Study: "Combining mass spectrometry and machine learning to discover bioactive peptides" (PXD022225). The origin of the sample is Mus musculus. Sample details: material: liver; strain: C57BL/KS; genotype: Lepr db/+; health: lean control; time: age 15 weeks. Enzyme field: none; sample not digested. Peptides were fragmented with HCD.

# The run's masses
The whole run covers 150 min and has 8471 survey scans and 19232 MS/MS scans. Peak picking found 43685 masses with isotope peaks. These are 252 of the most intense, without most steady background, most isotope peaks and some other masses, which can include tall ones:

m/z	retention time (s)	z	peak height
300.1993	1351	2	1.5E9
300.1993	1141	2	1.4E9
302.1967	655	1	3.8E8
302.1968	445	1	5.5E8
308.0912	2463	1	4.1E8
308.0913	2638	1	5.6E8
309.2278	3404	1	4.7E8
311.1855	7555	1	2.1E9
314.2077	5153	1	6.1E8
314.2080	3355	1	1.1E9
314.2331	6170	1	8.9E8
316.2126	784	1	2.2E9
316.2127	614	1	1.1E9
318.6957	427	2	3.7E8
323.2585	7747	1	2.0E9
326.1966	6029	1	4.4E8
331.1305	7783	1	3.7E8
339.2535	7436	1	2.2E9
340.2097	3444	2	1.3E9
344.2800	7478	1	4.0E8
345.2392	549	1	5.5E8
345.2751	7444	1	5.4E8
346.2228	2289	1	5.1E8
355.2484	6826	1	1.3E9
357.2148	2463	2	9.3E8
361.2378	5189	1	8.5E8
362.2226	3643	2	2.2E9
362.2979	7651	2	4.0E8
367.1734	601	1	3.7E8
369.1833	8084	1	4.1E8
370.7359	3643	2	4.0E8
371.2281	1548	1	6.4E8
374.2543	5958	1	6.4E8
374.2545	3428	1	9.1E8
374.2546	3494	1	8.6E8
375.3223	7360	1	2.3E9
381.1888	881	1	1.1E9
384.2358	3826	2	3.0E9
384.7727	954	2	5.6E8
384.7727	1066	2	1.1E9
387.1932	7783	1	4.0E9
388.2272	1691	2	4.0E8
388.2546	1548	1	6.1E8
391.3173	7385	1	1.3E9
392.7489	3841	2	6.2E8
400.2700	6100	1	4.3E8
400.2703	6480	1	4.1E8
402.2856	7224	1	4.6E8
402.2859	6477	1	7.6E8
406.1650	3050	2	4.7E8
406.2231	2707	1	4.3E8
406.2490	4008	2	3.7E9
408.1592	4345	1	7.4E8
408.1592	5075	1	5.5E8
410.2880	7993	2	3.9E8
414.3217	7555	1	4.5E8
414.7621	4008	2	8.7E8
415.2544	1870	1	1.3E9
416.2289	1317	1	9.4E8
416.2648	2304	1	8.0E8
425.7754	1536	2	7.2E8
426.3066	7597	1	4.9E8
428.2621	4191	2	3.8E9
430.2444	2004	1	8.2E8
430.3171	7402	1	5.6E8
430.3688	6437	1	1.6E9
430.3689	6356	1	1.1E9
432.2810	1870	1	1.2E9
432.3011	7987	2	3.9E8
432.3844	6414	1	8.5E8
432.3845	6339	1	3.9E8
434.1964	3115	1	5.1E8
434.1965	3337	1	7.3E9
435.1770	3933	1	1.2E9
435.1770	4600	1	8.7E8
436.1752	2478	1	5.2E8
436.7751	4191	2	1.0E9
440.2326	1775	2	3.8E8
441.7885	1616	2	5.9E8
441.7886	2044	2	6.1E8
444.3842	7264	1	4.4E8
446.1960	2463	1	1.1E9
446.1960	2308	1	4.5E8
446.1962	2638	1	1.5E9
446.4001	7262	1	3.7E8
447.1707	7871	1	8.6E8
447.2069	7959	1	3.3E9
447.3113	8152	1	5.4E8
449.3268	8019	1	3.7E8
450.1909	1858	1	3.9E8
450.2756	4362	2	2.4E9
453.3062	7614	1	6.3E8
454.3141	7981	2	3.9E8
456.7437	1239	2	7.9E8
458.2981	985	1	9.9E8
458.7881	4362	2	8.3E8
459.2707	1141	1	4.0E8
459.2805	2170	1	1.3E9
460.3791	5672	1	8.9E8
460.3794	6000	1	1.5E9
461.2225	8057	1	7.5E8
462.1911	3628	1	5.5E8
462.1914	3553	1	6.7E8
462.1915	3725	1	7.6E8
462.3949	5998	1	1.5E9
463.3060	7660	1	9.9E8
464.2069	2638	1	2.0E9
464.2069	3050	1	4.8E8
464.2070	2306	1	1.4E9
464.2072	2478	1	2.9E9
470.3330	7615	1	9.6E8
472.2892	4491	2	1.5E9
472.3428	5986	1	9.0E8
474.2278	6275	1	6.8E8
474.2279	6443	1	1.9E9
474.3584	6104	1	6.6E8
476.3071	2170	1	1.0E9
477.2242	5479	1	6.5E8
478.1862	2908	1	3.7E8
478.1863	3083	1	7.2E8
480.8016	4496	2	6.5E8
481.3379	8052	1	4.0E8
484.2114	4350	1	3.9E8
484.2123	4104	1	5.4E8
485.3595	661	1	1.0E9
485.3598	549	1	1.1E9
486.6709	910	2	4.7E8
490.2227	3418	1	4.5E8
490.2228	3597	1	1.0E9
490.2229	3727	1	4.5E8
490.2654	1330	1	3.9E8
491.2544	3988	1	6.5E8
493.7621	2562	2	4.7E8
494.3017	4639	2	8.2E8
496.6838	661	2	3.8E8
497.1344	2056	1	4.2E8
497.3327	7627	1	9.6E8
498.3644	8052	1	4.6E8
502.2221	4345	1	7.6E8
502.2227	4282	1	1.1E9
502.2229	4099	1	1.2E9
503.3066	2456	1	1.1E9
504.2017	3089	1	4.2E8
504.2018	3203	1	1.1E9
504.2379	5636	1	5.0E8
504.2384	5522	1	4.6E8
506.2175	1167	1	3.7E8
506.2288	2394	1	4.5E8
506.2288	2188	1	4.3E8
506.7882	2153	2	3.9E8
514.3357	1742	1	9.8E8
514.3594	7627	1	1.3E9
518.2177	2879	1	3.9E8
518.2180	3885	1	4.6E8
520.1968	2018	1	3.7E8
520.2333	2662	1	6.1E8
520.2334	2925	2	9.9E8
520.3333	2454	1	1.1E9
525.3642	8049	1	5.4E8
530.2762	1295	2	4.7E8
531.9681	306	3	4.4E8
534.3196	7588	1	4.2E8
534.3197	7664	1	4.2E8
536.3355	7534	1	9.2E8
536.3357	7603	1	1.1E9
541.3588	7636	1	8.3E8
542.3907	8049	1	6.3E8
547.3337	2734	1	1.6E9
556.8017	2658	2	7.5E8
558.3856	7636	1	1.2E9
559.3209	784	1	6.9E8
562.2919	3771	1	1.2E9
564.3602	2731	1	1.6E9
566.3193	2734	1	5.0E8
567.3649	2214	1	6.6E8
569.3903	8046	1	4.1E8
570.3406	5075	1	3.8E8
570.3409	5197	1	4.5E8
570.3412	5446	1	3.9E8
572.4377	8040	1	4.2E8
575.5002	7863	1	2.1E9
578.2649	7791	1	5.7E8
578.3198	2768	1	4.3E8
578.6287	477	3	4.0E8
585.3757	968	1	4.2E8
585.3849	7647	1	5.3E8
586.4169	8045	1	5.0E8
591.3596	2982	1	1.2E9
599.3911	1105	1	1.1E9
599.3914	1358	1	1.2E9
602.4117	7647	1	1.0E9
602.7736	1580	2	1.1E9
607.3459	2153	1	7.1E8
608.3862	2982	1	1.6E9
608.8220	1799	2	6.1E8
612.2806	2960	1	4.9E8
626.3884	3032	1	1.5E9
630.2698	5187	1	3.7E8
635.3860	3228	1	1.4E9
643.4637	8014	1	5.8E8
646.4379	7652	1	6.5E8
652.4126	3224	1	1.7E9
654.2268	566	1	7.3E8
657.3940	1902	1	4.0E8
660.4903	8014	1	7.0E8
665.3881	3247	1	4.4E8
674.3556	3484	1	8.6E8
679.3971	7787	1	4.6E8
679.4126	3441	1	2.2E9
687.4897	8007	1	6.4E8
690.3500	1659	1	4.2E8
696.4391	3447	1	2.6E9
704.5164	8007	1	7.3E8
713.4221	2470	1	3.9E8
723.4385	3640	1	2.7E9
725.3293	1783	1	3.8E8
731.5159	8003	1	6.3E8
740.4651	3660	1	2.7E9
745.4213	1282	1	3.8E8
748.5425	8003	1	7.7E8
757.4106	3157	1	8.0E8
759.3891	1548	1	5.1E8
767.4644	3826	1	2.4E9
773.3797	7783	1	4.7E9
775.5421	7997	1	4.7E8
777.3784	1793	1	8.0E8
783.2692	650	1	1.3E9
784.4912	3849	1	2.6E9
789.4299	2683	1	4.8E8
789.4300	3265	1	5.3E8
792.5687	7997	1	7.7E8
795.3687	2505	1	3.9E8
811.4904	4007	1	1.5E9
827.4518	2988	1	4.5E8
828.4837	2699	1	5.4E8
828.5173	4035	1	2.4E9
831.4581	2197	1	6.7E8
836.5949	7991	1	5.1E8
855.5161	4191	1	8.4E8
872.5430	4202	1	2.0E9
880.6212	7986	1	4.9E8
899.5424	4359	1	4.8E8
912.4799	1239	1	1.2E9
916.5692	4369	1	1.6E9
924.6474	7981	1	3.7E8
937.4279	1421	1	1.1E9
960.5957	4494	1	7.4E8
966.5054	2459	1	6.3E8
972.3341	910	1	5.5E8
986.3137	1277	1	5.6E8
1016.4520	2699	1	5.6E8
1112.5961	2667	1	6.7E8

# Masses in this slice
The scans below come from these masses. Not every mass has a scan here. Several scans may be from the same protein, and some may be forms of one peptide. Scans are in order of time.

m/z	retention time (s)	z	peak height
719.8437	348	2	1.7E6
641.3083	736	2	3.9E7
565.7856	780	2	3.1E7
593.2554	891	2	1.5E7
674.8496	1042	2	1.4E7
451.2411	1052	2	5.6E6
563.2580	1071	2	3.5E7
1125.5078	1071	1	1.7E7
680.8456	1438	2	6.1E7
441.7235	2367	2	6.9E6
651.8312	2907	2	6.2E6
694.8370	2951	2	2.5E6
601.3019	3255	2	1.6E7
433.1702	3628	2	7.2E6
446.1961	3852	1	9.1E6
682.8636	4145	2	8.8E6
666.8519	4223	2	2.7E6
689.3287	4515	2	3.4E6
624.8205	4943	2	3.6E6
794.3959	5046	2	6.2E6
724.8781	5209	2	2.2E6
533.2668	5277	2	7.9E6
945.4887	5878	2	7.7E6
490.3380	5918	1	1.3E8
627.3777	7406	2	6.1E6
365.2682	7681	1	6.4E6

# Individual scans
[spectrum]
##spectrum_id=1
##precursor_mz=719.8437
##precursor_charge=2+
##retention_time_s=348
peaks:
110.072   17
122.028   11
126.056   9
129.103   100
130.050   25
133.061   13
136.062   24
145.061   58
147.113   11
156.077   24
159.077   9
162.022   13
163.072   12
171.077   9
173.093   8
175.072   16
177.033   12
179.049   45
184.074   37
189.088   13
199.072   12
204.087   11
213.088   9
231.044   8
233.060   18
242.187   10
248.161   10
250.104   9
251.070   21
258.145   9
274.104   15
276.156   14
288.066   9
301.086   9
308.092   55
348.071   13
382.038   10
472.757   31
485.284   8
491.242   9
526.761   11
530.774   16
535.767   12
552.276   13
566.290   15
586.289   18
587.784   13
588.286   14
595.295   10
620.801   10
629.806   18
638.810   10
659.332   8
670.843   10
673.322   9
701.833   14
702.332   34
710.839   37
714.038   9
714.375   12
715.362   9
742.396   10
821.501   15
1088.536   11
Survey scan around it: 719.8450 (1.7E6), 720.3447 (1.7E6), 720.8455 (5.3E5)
Ranking:
- (ac)-ASRKEGTGSTATSSG | 90%
Protein: Eukaryotic translation initiation factor 3 subunit H (Eif3h, Q91WK2)
Matched peaks:
145.061 → y2-H2O
710.839 → parent-H2O 2+
586.289 → b12-H2O 2+
629.806 → b13-H2O 2+
535.767 → b11-H2O 2+
163.072 → y2
1088.536 → b11
595.295 → b12 2+
638.810 → b13 2+
673.322 → b14-H2O 2+
250.104 → y3
485.284 → b4
173.093 → a2

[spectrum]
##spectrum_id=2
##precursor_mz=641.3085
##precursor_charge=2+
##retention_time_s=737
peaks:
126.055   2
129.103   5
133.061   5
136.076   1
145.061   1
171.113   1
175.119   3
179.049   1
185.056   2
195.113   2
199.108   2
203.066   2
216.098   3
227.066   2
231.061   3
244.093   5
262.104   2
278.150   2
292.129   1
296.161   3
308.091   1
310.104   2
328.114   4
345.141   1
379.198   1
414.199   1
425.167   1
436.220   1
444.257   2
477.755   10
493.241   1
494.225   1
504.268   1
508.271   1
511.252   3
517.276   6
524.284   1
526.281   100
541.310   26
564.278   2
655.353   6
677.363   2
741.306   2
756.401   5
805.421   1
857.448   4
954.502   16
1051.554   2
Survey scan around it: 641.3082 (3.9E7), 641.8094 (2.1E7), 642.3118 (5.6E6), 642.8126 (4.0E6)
Ranking:
- DDPPTTNPPTAR | 99%
Protein: NADH dehydrogenase [ubiquinone] 1 alpha subcomplex subunit 12 (Ndufa12, Q7TMF3)
Matched peaks:
526.281 → y10 2+
541.310 → y5
954.502 → y9
477.755 → y9 2+
655.353 → y6
517.276 → y10-H2O 2+
756.401 → y7
857.448 → y8
328.114 → b3
511.252 → internal PPTTN
296.161 → internal PPT
175.119 → y1
231.061 → b2
216.098 → internal TN
444.257 → y4
199.108 → internal PT
195.113 → internal PP
1051.554 → y10
278.150 → internal PPT-H2O
203.066 → a2
741.306 → b7
310.104 → b3-H2O
524.284 → y5-NH3
171.113 → internal PT-CO
425.167 → b4
414.199 → internal PTTN

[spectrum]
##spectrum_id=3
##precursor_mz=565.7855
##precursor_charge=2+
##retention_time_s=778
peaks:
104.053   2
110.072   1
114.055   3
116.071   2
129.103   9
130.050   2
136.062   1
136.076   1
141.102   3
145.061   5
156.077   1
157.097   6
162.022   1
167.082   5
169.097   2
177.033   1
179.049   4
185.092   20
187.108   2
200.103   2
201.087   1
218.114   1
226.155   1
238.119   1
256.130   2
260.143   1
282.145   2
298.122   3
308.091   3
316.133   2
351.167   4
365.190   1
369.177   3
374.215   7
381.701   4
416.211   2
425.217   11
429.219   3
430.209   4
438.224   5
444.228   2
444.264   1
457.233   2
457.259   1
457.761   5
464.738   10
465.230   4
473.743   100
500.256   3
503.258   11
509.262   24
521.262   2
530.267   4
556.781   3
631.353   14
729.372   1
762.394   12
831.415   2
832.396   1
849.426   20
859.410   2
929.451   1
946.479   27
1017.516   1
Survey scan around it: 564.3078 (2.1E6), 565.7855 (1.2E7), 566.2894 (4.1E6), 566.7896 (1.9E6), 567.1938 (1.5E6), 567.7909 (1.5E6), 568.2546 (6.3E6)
Ranking:
- (ac)-AAPSMKERQA | 99%
Protein: Cytochrome c oxidase assembly factor 6 homolog (Coa6, Q8BGD8)
Matched peaks:
473.743 → y8 2+
946.479 → y8
509.262 → y9 2+
185.092 → b2
849.426 → y7
631.353 → y5
762.394 → y6
425.217 → y7 2+
503.258 → y4
464.738 → y8-H2O 2+
374.215 → y3
157.097 → a2
167.082 → b2-H2O
465.230 → y8-NH3 2+
381.701 → y6 2+
351.167 → b4-H2O
500.256 → y9-H2O 2+
298.122 → internal PSM-H2O
556.781 → parent-H2O 2+
141.102 → internal AP-CO
114.055 → b1
369.177 → b4
169.097 → internal AP
521.262 → b9 2+
282.145 → b3
416.211 → y7-H2O 2+
256.130 → internal APS
444.228 → internal PSMK
457.233 → b8 2+
316.133 → internal PSM
200.103 → y2-H2O
104.053 → imm M
831.415 → y7-H2O
238.119 → internal APS-H2O
929.451 → y8-NH3
201.087 → y2-NH3
832.396 → y7-NH3
1017.516 → y9
260.143 → internal MK
218.114 → y2
729.372 → internal PSMKER

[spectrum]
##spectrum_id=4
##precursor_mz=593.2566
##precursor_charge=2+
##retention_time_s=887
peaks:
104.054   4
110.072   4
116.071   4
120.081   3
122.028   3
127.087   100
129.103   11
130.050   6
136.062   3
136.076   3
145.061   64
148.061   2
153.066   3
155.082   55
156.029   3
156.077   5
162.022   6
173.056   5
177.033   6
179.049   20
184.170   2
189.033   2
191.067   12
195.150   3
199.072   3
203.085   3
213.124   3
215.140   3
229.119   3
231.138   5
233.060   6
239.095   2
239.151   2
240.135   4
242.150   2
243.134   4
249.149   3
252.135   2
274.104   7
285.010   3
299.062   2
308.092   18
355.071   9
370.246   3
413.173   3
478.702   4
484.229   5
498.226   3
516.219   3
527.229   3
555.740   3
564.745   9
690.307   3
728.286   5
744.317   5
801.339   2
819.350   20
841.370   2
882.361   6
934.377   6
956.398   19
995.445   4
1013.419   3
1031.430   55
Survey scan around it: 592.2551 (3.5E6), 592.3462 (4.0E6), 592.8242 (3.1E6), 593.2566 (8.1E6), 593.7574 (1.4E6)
Ranking:
- GPPDERDDLDG | 99%
Protein: Putative ribosome-binding factor A, mitochondrial (Rbfa, Q6P3B9)
Matched peaks:
127.087 → a2
1031.430 → y9
155.082 → b2
819.350 → y7
191.067 → y2
564.745 → y10 2+
934.377 → y8
882.361 → b8
728.286 → internal PDERDD
173.056 → y2-H2O
995.445 → b9
229.119 → internal DL
498.226 → b9 2+
555.740 → b10 2+
1013.419 → y9-H2O
690.307 → y6
516.219 → y9 2+
252.135 → b3
801.339 → y7-H2O

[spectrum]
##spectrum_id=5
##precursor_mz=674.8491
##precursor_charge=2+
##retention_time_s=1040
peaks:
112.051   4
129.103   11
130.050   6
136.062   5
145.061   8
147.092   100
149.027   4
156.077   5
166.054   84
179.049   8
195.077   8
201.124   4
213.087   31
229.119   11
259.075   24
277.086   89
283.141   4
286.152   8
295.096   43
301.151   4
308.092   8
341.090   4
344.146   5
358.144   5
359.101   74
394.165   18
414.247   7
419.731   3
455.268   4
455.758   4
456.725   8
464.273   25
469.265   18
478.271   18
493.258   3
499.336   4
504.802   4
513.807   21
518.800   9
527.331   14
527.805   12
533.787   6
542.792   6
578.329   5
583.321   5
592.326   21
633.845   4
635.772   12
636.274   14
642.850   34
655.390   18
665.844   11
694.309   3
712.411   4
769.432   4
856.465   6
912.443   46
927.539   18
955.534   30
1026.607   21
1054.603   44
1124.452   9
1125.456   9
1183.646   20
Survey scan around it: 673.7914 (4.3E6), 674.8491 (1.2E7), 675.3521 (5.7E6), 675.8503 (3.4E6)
Ranking:
- (ac)-SRKIQGGSVVEM(ox) | 99%
Protein: Isocitrate dehydrogenase [NADP] cytoplasmic (Idh1, O88844)
Matched peaks:
277.086 → y2-H2O
166.054 → y1
1054.603 → b10
295.096 → y2
642.850 → parent-CH4SO 2+
955.534 → b9
592.326 → b11 2+
1026.607 → a10
1183.646 → b11
655.390 → b5
394.165 → y3
478.271 → b9 2+
469.265 → b9-H2O 2+
927.539 → a9
527.331 → b4
527.805 → b10 2+
665.844 → parent-H2O 2+
229.119 → internal VE
518.800 → b10-H2O 2+
145.061 → internal GS
286.152 → b2
414.247 → b3
130.050 → b1
856.465 → b8
583.321 → b11-H2O 2+
769.432 → b7
712.411 → b6
201.124 → internal VE-CO
499.336 → a4
301.151 → internal GGSV
694.309 → y7
419.731 → b8-H2O 2+

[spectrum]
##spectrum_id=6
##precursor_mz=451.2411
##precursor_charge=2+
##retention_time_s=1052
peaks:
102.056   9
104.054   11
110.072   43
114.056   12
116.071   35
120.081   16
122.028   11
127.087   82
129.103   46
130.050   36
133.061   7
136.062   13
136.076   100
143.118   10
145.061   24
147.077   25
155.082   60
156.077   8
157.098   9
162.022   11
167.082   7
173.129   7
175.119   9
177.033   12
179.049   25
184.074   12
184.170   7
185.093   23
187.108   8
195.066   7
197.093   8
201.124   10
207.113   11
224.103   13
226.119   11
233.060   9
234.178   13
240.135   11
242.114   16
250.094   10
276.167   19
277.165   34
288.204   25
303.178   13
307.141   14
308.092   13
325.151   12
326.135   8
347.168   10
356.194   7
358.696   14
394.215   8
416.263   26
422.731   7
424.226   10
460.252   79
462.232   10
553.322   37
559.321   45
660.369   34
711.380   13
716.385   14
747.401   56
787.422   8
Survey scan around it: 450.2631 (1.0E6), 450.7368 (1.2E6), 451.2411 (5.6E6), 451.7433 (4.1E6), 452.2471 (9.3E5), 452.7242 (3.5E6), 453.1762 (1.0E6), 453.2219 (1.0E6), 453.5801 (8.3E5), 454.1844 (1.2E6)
Ranking:
- GPSTVGDRL | 99%
Protein: Acetyl-coenzyme A thioesterase (Acot12, Q9DBK0)
Matched peaks:
127.087 → a2
460.252 → y4
155.082 → b2
747.401 → y7
559.321 → y5
660.369 → y6
288.204 → y2
242.114 → b3
224.103 → b3-H2O
325.151 → b4-H2O
422.731 → y8 2+

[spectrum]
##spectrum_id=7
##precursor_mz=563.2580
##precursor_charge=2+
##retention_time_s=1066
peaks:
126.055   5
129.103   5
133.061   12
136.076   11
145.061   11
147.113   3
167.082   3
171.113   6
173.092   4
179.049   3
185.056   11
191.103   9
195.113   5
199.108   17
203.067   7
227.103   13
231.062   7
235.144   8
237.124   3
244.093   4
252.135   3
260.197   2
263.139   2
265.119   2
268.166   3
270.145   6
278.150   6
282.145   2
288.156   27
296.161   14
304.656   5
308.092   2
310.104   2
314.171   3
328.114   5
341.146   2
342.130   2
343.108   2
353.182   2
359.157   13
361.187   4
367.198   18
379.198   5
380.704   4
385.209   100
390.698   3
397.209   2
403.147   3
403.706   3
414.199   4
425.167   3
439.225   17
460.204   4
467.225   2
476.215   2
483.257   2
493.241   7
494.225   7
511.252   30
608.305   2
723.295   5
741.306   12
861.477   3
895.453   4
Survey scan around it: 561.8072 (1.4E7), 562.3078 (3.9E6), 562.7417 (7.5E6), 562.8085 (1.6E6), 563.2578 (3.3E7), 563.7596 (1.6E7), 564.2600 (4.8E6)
Relative to scan 2, the neutral mass is about 156.10 Da lighter. Shared peaks include scan 2's b2, b3, b4 and b7. Moved by the same mass: scan 2's y4 to 288.156 (y3 here), y5 to 385.209 (y4 here), y10 to 895.453 (y9 here).
Ranking:
- DDPPTTNPPTA | 99%
Protein: NADH dehydrogenase [ubiquinone] 1 alpha subcomplex subunit 12 (Ndufa12, Q7TMF3)
Matched peaks:
385.209 → y4
511.252 → internal PPTTN
288.156 → y3
367.198 → y4-H2O
199.108 → internal PT
296.161 → internal PPT
741.306 → b7
191.103 → y2
203.067 → a2
231.062 → b2
278.150 → internal PPT-H2O
171.113 → internal PT-CO
270.145 → y3-H2O
195.113 → internal PP
723.295 → b7-H2O
328.114 → b3
173.092 → y2-H2O
414.199 → internal PTTN
895.453 → y9
425.167 → b4
608.305 → internal PPTTNP
310.104 → b3-H2O
397.209 → internal PPTT

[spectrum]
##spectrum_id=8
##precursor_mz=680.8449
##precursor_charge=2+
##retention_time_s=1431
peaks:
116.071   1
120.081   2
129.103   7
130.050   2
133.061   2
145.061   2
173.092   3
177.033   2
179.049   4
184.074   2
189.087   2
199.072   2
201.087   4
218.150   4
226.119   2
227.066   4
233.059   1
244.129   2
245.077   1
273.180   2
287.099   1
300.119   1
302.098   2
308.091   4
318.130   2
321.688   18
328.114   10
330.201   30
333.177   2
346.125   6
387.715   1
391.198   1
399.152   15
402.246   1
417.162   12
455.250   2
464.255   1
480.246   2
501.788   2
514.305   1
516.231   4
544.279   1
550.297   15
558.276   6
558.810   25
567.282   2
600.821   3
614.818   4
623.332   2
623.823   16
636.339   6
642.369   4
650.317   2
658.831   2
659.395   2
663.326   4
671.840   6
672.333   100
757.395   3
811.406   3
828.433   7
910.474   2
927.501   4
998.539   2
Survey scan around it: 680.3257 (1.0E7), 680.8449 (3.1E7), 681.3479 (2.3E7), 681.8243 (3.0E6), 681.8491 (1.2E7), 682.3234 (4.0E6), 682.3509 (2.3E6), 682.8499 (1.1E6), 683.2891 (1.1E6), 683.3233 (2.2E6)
Ranking:
- (ac)-SDTAVADTRRLN | 99%
Protein: Sorting nexin-12 (Snx12, O70493)
Matched peaks:
672.333 → parent-NH3 2+
558.810 → y10 2+
550.297 → y10-NH3 2+
399.152 → b4-H2O
417.162 → b4
328.114 → b3-H2O
828.433 → y7-NH3
558.276 → b10 2+
346.125 → b3
671.840 → parent-H2O 2+
516.231 → b5
927.501 → y8-NH3
614.818 → b11 2+
642.369 → y5-NH3
227.066 → b2-H2O
173.092 → internal TA
757.395 → y6-NH3
130.050 → b1
659.395 → y5
318.130 → a3
133.061 → y1
998.539 → y9-NH3
402.246 → y3
245.077 → b2
464.255 → y8-NH3 2+
387.715 → y6 2+

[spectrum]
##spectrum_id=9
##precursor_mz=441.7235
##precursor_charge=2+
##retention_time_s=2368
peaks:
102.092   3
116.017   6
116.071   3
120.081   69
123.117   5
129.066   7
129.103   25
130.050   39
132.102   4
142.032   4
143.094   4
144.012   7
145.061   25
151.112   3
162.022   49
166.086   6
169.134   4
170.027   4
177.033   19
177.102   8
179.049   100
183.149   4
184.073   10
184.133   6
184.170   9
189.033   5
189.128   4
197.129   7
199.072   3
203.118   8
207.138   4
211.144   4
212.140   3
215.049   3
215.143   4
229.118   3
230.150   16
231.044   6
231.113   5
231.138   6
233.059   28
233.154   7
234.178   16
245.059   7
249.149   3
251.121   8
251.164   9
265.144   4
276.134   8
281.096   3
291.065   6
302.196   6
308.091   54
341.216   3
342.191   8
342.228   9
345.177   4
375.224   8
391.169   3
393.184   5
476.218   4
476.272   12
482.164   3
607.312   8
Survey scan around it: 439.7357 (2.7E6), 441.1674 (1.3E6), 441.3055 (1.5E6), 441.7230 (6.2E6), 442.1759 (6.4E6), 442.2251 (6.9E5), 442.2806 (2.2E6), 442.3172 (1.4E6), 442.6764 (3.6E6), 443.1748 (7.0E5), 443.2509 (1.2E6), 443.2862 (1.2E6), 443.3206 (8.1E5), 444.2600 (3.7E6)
Ranking:
- AGFMTKDL | 98%
Protein: Isocitrate dehydrogenase [NADP] cytoplasmic (Idh1, O88844)
Matched peaks:
120.081 → imm F
476.272 → y4
375.224 → y3
607.312 → y5
276.134 → b3
129.066 → b2
132.102 → y1
229.118 → y2-H2O

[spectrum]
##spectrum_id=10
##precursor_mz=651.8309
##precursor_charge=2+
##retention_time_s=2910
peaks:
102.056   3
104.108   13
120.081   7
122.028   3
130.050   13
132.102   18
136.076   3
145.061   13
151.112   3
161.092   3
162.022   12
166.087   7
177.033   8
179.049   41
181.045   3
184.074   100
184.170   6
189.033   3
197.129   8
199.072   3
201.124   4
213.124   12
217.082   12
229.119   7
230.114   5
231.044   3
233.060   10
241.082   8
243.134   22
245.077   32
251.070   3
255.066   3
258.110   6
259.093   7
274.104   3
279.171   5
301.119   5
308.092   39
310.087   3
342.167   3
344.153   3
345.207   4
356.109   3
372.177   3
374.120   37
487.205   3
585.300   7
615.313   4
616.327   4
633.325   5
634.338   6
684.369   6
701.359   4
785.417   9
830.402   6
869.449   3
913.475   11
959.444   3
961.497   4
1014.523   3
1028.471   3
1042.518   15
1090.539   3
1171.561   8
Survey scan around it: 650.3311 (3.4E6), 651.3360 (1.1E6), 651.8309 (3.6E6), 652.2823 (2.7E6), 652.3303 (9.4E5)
Ranking:
- (ac)-AVESRVTQEEI | 99%
Protein: Histone deacetylase complex subunit SAP18 (Sap18, O55128)
Matched peaks:
243.134 → y2-H2O
132.102 → y1
1042.518 → b9
213.124 → b2
913.475 → b8
785.417 → b7
1171.561 → b10
585.300 → b5
684.369 → b6
961.497 → y8
1090.539 → y9
102.056 → imm E
1014.523 → a9
372.177 → y3-H2O
342.167 → b3

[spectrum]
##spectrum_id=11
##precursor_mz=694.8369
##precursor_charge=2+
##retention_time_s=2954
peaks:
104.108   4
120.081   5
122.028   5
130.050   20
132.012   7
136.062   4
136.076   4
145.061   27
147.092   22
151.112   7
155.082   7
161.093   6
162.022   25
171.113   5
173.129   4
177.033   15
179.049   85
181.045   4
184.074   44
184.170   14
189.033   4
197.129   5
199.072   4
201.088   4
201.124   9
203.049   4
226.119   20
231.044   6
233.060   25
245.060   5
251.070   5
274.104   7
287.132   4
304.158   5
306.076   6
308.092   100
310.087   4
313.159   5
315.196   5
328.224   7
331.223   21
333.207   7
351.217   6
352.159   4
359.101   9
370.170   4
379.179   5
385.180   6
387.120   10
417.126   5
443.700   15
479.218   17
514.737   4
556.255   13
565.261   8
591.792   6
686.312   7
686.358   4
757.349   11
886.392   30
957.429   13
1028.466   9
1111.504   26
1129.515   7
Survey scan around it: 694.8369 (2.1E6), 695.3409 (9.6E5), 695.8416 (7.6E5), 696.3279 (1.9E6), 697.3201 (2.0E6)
Ranking:
- (ac)-SAEREAAEAATVAA | 99%
Protein: Synaptic vesicle membrane protein VAT-1 homolog (Vat1, Q62465)
Matched peaks:
886.392 → b8
1111.504 → b11-H2O
130.050 → b1
479.218 → b9 2+
443.700 → b8 2+
957.429 → b9
556.255 → b11-H2O 2+
757.349 → b7
1028.466 → b10
565.261 → b11 2+
686.312 → b6
1129.515 → b11
161.093 → y2
379.179 → b7 2+
514.737 → b10 2+
201.088 → b2
370.170 → b7-H2O 2+

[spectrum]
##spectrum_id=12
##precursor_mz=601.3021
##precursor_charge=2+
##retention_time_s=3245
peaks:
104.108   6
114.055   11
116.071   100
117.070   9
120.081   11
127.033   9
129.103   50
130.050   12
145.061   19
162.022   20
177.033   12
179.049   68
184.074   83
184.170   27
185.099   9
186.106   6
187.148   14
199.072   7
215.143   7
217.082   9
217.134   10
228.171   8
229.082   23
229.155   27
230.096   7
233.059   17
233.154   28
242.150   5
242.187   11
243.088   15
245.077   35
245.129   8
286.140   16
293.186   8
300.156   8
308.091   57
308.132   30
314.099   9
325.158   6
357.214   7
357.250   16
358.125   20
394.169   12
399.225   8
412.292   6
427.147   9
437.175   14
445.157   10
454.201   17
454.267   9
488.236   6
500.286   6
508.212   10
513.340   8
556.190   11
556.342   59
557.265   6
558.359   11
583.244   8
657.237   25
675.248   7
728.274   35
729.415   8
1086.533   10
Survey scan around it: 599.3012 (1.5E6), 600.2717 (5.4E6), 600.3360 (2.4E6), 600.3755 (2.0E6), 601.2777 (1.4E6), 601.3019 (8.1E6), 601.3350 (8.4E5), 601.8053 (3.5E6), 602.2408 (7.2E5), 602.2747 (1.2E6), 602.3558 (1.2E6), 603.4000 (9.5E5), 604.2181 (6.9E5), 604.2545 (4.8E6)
Ranking:
- (ac)-ADESETAVKLP | 99%
Protein: Glycylpeptide N-tetradecanoyltransferase 1 (Nmt1, O70310)
Matched peaks:
116.071 → y1
728.274 → b7-H2O
229.155 → y2
657.237 → b6-H2O
229.082 → b2
358.125 → b3
357.250 → y3
114.055 → b1
556.190 → b5-H2O
445.157 → b4
1086.533 → b10
427.147 → b4-H2O
675.248 → b6
412.292 → internal AVKL

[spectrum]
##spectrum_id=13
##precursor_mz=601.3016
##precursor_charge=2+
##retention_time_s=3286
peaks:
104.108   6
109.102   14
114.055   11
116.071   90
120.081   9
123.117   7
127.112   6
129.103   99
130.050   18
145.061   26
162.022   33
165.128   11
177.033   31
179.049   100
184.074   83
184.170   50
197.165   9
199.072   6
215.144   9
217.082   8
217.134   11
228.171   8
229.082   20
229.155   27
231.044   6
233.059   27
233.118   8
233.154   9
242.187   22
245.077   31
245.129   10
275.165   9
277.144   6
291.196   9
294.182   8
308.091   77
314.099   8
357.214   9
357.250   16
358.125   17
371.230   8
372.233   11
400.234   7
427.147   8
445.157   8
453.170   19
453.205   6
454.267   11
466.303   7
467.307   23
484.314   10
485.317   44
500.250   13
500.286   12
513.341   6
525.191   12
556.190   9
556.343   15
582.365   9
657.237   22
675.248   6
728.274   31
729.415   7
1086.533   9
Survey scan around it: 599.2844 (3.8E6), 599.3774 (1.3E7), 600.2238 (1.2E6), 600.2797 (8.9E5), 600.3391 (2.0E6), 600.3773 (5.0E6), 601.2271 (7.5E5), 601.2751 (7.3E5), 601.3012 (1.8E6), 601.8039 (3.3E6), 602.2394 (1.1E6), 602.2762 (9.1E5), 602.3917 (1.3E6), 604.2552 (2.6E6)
The same precursor as scan 12. Shared peaks include that scan's b2, b3, b4, b6, b10, y1, y2 and y3.
Ranking:
- (ac)-ADESETAVKLP | 99%
Protein: Glycylpeptide N-tetradecanoyltransferase 1 (Nmt1, O70310)
Matched peaks:
116.071 → y1
728.274 → b7-H2O
229.155 → y2
657.237 → b6-H2O
229.082 → b2
358.125 → b3
357.250 → y3
114.055 → b1
1086.533 → b10
556.190 → b5-H2O
445.157 → b4
427.147 → b4-H2O
675.248 → b6

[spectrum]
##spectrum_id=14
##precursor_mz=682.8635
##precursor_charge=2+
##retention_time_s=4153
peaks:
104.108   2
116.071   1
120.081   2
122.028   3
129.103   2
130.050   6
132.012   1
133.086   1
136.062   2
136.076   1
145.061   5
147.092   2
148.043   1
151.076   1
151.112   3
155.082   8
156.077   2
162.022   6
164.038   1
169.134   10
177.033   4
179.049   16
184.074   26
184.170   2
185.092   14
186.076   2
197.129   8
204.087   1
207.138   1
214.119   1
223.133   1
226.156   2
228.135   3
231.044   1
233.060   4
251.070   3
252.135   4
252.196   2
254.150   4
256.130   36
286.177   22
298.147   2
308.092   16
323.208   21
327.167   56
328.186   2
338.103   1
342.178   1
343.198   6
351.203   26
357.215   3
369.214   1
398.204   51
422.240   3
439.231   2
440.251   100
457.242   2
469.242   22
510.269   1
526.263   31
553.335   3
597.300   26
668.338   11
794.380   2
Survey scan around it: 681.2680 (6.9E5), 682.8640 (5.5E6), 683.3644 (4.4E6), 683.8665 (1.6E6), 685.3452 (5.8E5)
Ranking:
- (ac)-AAAAAAGAASGLPGPVA | 99%
Protein: Importin-9 (Ipo9, Q91YE6)
Matched peaks:
440.251 → y5
327.167 → b4
398.204 → b5
256.130 → b3
526.263 → b7
351.203 → internal PGPV
597.300 → b8
469.242 → b6
286.177 → y3
185.092 → b2
668.338 → b9
169.134 → internal PV-CO
197.129 → internal PV
155.082 → internal PG
343.198 → y4
145.061 → internal SG
252.135 → internal PGP
254.150 → internal GPV
228.135 → a3
553.335 → y6
794.380 → b11-H2O
214.119 → internal AAA

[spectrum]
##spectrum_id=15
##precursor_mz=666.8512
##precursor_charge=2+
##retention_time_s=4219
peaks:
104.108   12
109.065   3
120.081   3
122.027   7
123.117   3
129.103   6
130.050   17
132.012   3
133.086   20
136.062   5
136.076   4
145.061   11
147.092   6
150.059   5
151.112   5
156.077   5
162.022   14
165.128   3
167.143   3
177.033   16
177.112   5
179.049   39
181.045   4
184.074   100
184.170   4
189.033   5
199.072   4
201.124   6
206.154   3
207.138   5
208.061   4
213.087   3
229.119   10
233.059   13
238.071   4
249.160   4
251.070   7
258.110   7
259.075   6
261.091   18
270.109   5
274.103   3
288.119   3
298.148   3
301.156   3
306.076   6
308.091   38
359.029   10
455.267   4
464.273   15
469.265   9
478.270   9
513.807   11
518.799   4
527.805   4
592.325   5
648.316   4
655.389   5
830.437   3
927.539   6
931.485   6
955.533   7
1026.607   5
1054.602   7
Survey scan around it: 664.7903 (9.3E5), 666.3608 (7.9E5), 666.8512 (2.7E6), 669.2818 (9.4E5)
Compared with scan 5, this peptide measures about 16.00 Da lighter. The peaks in common include that scan's b1, b5, b9, b9 2+, b10, b10 2+ and b11 2+. Shifted by that mass: that scan's y1 to 150.059.
Ranking:
- (ac)-SRKIQGGSVVEM | 90%
Protein: Isocitrate dehydrogenase [NADP] cytoplasmic (Idh1, O88844)
Matched peaks:
261.091 → y2-H2O
130.050 → b1
469.265 → b9-H2O 2+
478.270 → b9 2+
1054.602 → b10
955.533 → b9
927.539 → a9
655.389 → b5
150.059 → y1
592.325 → b11 2+
1026.607 → a10
518.799 → b10-H2O 2+
527.805 → b10 2+

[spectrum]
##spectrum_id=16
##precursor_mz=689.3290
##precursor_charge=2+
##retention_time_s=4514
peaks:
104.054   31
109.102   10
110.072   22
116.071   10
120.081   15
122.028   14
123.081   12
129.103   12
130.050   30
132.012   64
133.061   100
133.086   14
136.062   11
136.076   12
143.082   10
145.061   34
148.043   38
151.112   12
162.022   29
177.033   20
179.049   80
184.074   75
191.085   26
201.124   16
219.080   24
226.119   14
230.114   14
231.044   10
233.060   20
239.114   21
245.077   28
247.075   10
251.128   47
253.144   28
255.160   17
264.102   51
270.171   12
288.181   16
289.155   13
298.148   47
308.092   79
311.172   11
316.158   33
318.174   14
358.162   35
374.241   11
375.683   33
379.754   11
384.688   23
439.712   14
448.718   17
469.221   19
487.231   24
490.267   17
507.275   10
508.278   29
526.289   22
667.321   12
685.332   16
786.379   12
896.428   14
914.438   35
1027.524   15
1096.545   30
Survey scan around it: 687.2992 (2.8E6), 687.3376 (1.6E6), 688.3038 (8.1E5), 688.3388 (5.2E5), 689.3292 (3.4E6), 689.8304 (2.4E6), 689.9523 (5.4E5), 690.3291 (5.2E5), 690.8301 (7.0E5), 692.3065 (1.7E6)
Ranking:
- HTFTPTTQLSMN | 99%
Protein: ATP synthase F(0) complex subunit a (Mtatp6, P00848)
Matched peaks:
133.061 → y1
264.102 → y2
914.438 → b8
104.054 → imm M
1096.545 → b10-H2O
487.231 → b4
384.688 → b7-H2O 2+
110.072 → imm H
239.114 → b2
469.221 → b4-H2O
448.718 → b8-H2O 2+
685.332 → b6
1027.524 → b9
120.081 → imm F
896.428 → b8-H2O
667.321 → b6-H2O
786.379 → b7
247.075 → y2-NH3

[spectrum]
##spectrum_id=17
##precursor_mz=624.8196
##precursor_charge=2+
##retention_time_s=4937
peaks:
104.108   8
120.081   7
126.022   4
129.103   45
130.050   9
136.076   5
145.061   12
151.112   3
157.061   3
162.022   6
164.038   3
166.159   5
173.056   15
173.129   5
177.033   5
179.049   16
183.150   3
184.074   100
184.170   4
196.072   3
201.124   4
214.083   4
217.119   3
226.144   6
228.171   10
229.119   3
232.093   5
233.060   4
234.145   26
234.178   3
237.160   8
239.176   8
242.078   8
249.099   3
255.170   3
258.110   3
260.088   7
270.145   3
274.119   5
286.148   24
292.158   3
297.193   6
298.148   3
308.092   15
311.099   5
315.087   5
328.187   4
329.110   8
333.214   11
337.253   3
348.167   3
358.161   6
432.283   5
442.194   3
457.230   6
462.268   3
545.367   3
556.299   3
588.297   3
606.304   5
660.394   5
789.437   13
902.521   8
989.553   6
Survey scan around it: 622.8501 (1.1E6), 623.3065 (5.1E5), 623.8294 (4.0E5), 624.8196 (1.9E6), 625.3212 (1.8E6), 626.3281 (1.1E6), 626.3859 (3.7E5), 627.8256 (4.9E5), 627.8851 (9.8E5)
Ranking:
- DGSSLEDLVVKS | 99%
Protein: Polyadenylate-binding protein-interacting protein 2 (Paip2, Q9D6V8)
Matched peaks:
234.145 → y2
173.056 → b2
789.437 → y7
145.061 → a2
333.214 → y3
242.078 → b3-H2O
329.110 → b4-H2O
902.521 → y8
260.088 → b3
989.553 → y9
457.230 → internal EDLV
358.161 → internal LED
660.394 → y6
432.283 → y4
232.093 → a3
328.187 → internal DLV
545.367 → y5
442.194 → b5-H2O
217.119 → y2-NH3

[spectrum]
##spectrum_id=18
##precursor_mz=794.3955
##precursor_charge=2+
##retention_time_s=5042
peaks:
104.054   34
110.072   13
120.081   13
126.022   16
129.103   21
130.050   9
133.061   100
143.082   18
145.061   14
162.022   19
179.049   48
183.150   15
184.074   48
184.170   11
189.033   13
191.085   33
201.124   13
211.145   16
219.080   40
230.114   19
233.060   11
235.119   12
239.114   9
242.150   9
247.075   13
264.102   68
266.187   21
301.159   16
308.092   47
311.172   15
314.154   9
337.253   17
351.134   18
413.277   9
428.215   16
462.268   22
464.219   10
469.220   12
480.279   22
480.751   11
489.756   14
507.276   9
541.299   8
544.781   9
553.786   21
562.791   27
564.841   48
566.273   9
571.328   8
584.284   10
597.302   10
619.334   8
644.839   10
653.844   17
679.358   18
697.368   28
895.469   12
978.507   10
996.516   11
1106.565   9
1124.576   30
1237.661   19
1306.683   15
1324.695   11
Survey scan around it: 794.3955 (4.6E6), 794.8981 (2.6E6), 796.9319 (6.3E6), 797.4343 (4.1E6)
Relative to scan 16, this peptide measures about 210.13 Da heavier. The peaks in common include that scan's y1 and y2. Moved by the same mass: that scan's b4 to 697.368 (b6 here), b6 to 895.469 (b8 here), b7 to 996.516 (b9 here), b8 to 1124.576 (b10 here), b9 to 1237.661 (b11 here).
Ranking:
- LPHTFTPTTQLSMN | 99%
Protein: ATP synthase F(0) complex subunit a (Mtatp6, P00848)
Matched peaks:
133.061 → y1
264.102 → y2
219.080 → internal SM
104.054 → imm M
191.085 → internal SM-CO
1124.576 → b10
697.368 → b6
562.791 → b10 2+
553.786 → b10-H2O 2+
230.114 → internal TQ
1237.661 → b11
351.134 → y3
679.358 → b6-H2O
653.844 → b12-H2O 2+
211.145 → b2
428.215 → internal PTTQ
183.150 → a2
1306.683 → b12-H2O
489.756 → b9-H2O 2+
110.072 → imm H
201.124 → internal LS
247.075 → y2-NH3
120.081 → imm F
235.119 → internal PH
895.469 → b8
996.516 → b9
1324.695 → b12
464.219 → y4
978.507 → b9-H2O
584.284 → internal PHTFT
1106.565 → b10-H2O
242.150 → internal QL
239.114 → internal HT
541.299 → internal PTTQL
619.334 → b11 2+

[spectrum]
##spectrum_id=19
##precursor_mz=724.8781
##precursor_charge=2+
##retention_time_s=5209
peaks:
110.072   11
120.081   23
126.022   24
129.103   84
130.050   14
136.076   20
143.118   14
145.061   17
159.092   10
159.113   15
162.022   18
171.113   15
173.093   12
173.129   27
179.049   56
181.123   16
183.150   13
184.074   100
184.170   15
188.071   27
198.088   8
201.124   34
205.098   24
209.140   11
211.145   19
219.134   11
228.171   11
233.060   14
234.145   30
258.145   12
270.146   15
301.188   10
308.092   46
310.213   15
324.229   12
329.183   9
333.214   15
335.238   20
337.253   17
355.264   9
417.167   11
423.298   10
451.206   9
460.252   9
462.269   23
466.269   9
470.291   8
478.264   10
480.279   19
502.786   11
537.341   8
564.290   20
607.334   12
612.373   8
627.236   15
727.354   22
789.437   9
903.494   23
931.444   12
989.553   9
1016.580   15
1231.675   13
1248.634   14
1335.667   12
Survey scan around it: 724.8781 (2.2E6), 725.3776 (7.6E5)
Compared with scan 17, this peptide measures about 200.12 Da heavier. Recurring here: that scan's y2, y3, y7 and y9.
Ranking:
- ISDGSSLEDLVVKS | 90%
Protein: Polyadenylate-binding protein-interacting protein 2 (Paip2, Q9D6V8)
Matched peaks:
201.124 → b2
234.145 → y2
173.129 → a2
333.214 → y3
1248.634 → y12
1335.667 → y13
989.553 → y9
789.437 → y7

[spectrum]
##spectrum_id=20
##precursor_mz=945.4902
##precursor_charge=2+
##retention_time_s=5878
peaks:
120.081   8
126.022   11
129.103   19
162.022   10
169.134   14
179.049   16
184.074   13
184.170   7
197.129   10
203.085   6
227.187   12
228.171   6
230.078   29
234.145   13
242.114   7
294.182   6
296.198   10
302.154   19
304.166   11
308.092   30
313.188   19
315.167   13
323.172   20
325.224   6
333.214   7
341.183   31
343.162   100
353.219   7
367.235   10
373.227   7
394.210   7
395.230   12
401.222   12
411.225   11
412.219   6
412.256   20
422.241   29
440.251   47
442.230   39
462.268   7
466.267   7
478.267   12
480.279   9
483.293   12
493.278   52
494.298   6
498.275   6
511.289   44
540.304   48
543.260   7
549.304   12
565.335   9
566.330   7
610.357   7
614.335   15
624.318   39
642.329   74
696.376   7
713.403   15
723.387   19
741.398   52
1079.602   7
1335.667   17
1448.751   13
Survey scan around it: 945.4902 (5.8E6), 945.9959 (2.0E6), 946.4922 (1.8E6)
Relative to scan 19, this peptide measures about 441.22 Da heavier. Shared peaks include that scan's y2, y3 and y13.
Ranking:
- NDLVISDGSSLEDLVVKS | 90%
Protein: Polyadenylate-binding protein-interacting protein 2 (Paip2, Q9D6V8)
Matched peaks:
343.162 → b3
442.230 → b4
230.078 → b2
1335.667 → y13
315.167 → a3
234.145 → y2
1448.751 → y14
333.214 → y3

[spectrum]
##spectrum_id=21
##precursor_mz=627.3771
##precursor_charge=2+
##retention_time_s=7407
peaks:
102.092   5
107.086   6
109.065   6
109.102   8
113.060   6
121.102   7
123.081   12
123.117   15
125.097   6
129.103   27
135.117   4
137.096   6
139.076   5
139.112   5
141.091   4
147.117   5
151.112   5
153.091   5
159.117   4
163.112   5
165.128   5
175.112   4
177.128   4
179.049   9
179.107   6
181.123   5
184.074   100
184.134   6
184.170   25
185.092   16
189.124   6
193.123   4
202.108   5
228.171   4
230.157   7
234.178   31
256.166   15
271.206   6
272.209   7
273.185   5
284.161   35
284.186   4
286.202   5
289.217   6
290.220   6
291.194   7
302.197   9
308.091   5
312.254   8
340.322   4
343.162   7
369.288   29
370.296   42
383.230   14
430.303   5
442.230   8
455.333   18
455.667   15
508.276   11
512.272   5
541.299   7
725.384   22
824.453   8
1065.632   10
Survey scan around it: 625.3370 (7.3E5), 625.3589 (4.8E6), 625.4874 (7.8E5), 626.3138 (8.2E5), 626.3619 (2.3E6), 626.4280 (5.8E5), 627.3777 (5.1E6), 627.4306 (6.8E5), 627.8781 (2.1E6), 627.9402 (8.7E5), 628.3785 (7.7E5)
Ranking:
- (ac)-AAVVENVVKLLG | 99%
Protein: Zinc finger protein ubi-d4 (Dpf2, Q61103)
Matched peaks:
284.161 → b3
725.384 → b7
185.092 → b2
256.166 → a3
383.230 → b4
1065.632 → b10
824.453 → b8
189.124 → y2
430.303 → y4
512.272 → b5

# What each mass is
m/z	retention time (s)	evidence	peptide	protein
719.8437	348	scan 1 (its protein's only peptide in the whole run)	(ac)-ASRKEGTGSTATSSG	Eif3h (rests on one peptide)
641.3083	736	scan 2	DDPPTTNPPTAR	Ndufa12
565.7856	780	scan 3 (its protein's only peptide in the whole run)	(ac)-AAPSMKERQA	Coa6 (rests on one peptide)
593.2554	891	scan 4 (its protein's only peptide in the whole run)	GPPDERDDLDG	Rbfa (rests on one peptide)
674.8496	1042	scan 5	(ac)-SRKIQGGSVVEM(ox)	Idh1
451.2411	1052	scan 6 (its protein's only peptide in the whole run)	GPSTVGDRL	Acot12 (rests on one peptide)
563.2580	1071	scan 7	DDPPTTNPPTA	Ndufa12
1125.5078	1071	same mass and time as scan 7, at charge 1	DDPPTTNPPTA	Ndufa12
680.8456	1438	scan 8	(ac)-SDTAVADTRRLN	Snx12
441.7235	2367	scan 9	AGFMTKDL	Idh1
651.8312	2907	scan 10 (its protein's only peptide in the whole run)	(ac)-AVESRVTQEEI	Sap18 (rests on one peptide)
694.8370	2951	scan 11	(ac)-SAEREAAEAATVAA	Vat1
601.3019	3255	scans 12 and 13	(ac)-ADESETAVKLP	Nmt1
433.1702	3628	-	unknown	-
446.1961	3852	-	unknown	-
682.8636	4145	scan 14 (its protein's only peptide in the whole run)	(ac)-AAAAAAGAASGLPGPVA	Ipo9 (rests on one peptide)
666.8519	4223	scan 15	(ac)-SRKIQGGSVVEM	Idh1
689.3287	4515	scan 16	HTFTPTTQLSMN	Mtatp6
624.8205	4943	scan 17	DGSSLEDLVVKS	Paip2
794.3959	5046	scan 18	LPHTFTPTTQLSMN	Mtatp6
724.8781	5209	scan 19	ISDGSSLEDLVVKS	Paip2
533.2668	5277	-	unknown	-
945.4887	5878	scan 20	NDLVISDGSSLEDLVVKS	Paip2
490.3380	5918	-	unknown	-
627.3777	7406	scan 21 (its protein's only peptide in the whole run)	(ac)-AAVVENVVKLLG	Dpf2 (rests on one peptide)
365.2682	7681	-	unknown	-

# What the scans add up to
- Scans 2 and 7: 2 peptides of NADH dehydrogenase [ubiquinone] 1 alpha subcomplex subunit 12 (Ndufa12, Q7TMF3). These scans cover residues 95-106 of its 145 residues.
- Scans 5, 9 and 15: 2 peptides of Isocitrate dehydrogenase [NADP] cytoplasmic (Idh1, O88844). These scans cover residues 2-13 and 369-376 of its 414 residues.
- Scans 16 and 18: 2 peptides of ATP synthase F(0) complex subunit a (Mtatp6, P00848). These scans cover residues 88-101 of its 226 residues.
- Scans 17, 19 and 20: 3 peptides of Polyadenylate-binding protein-interacting protein 2 (Paip2, Q9D6V8). These scans cover residues 92-109 of its 124 residues.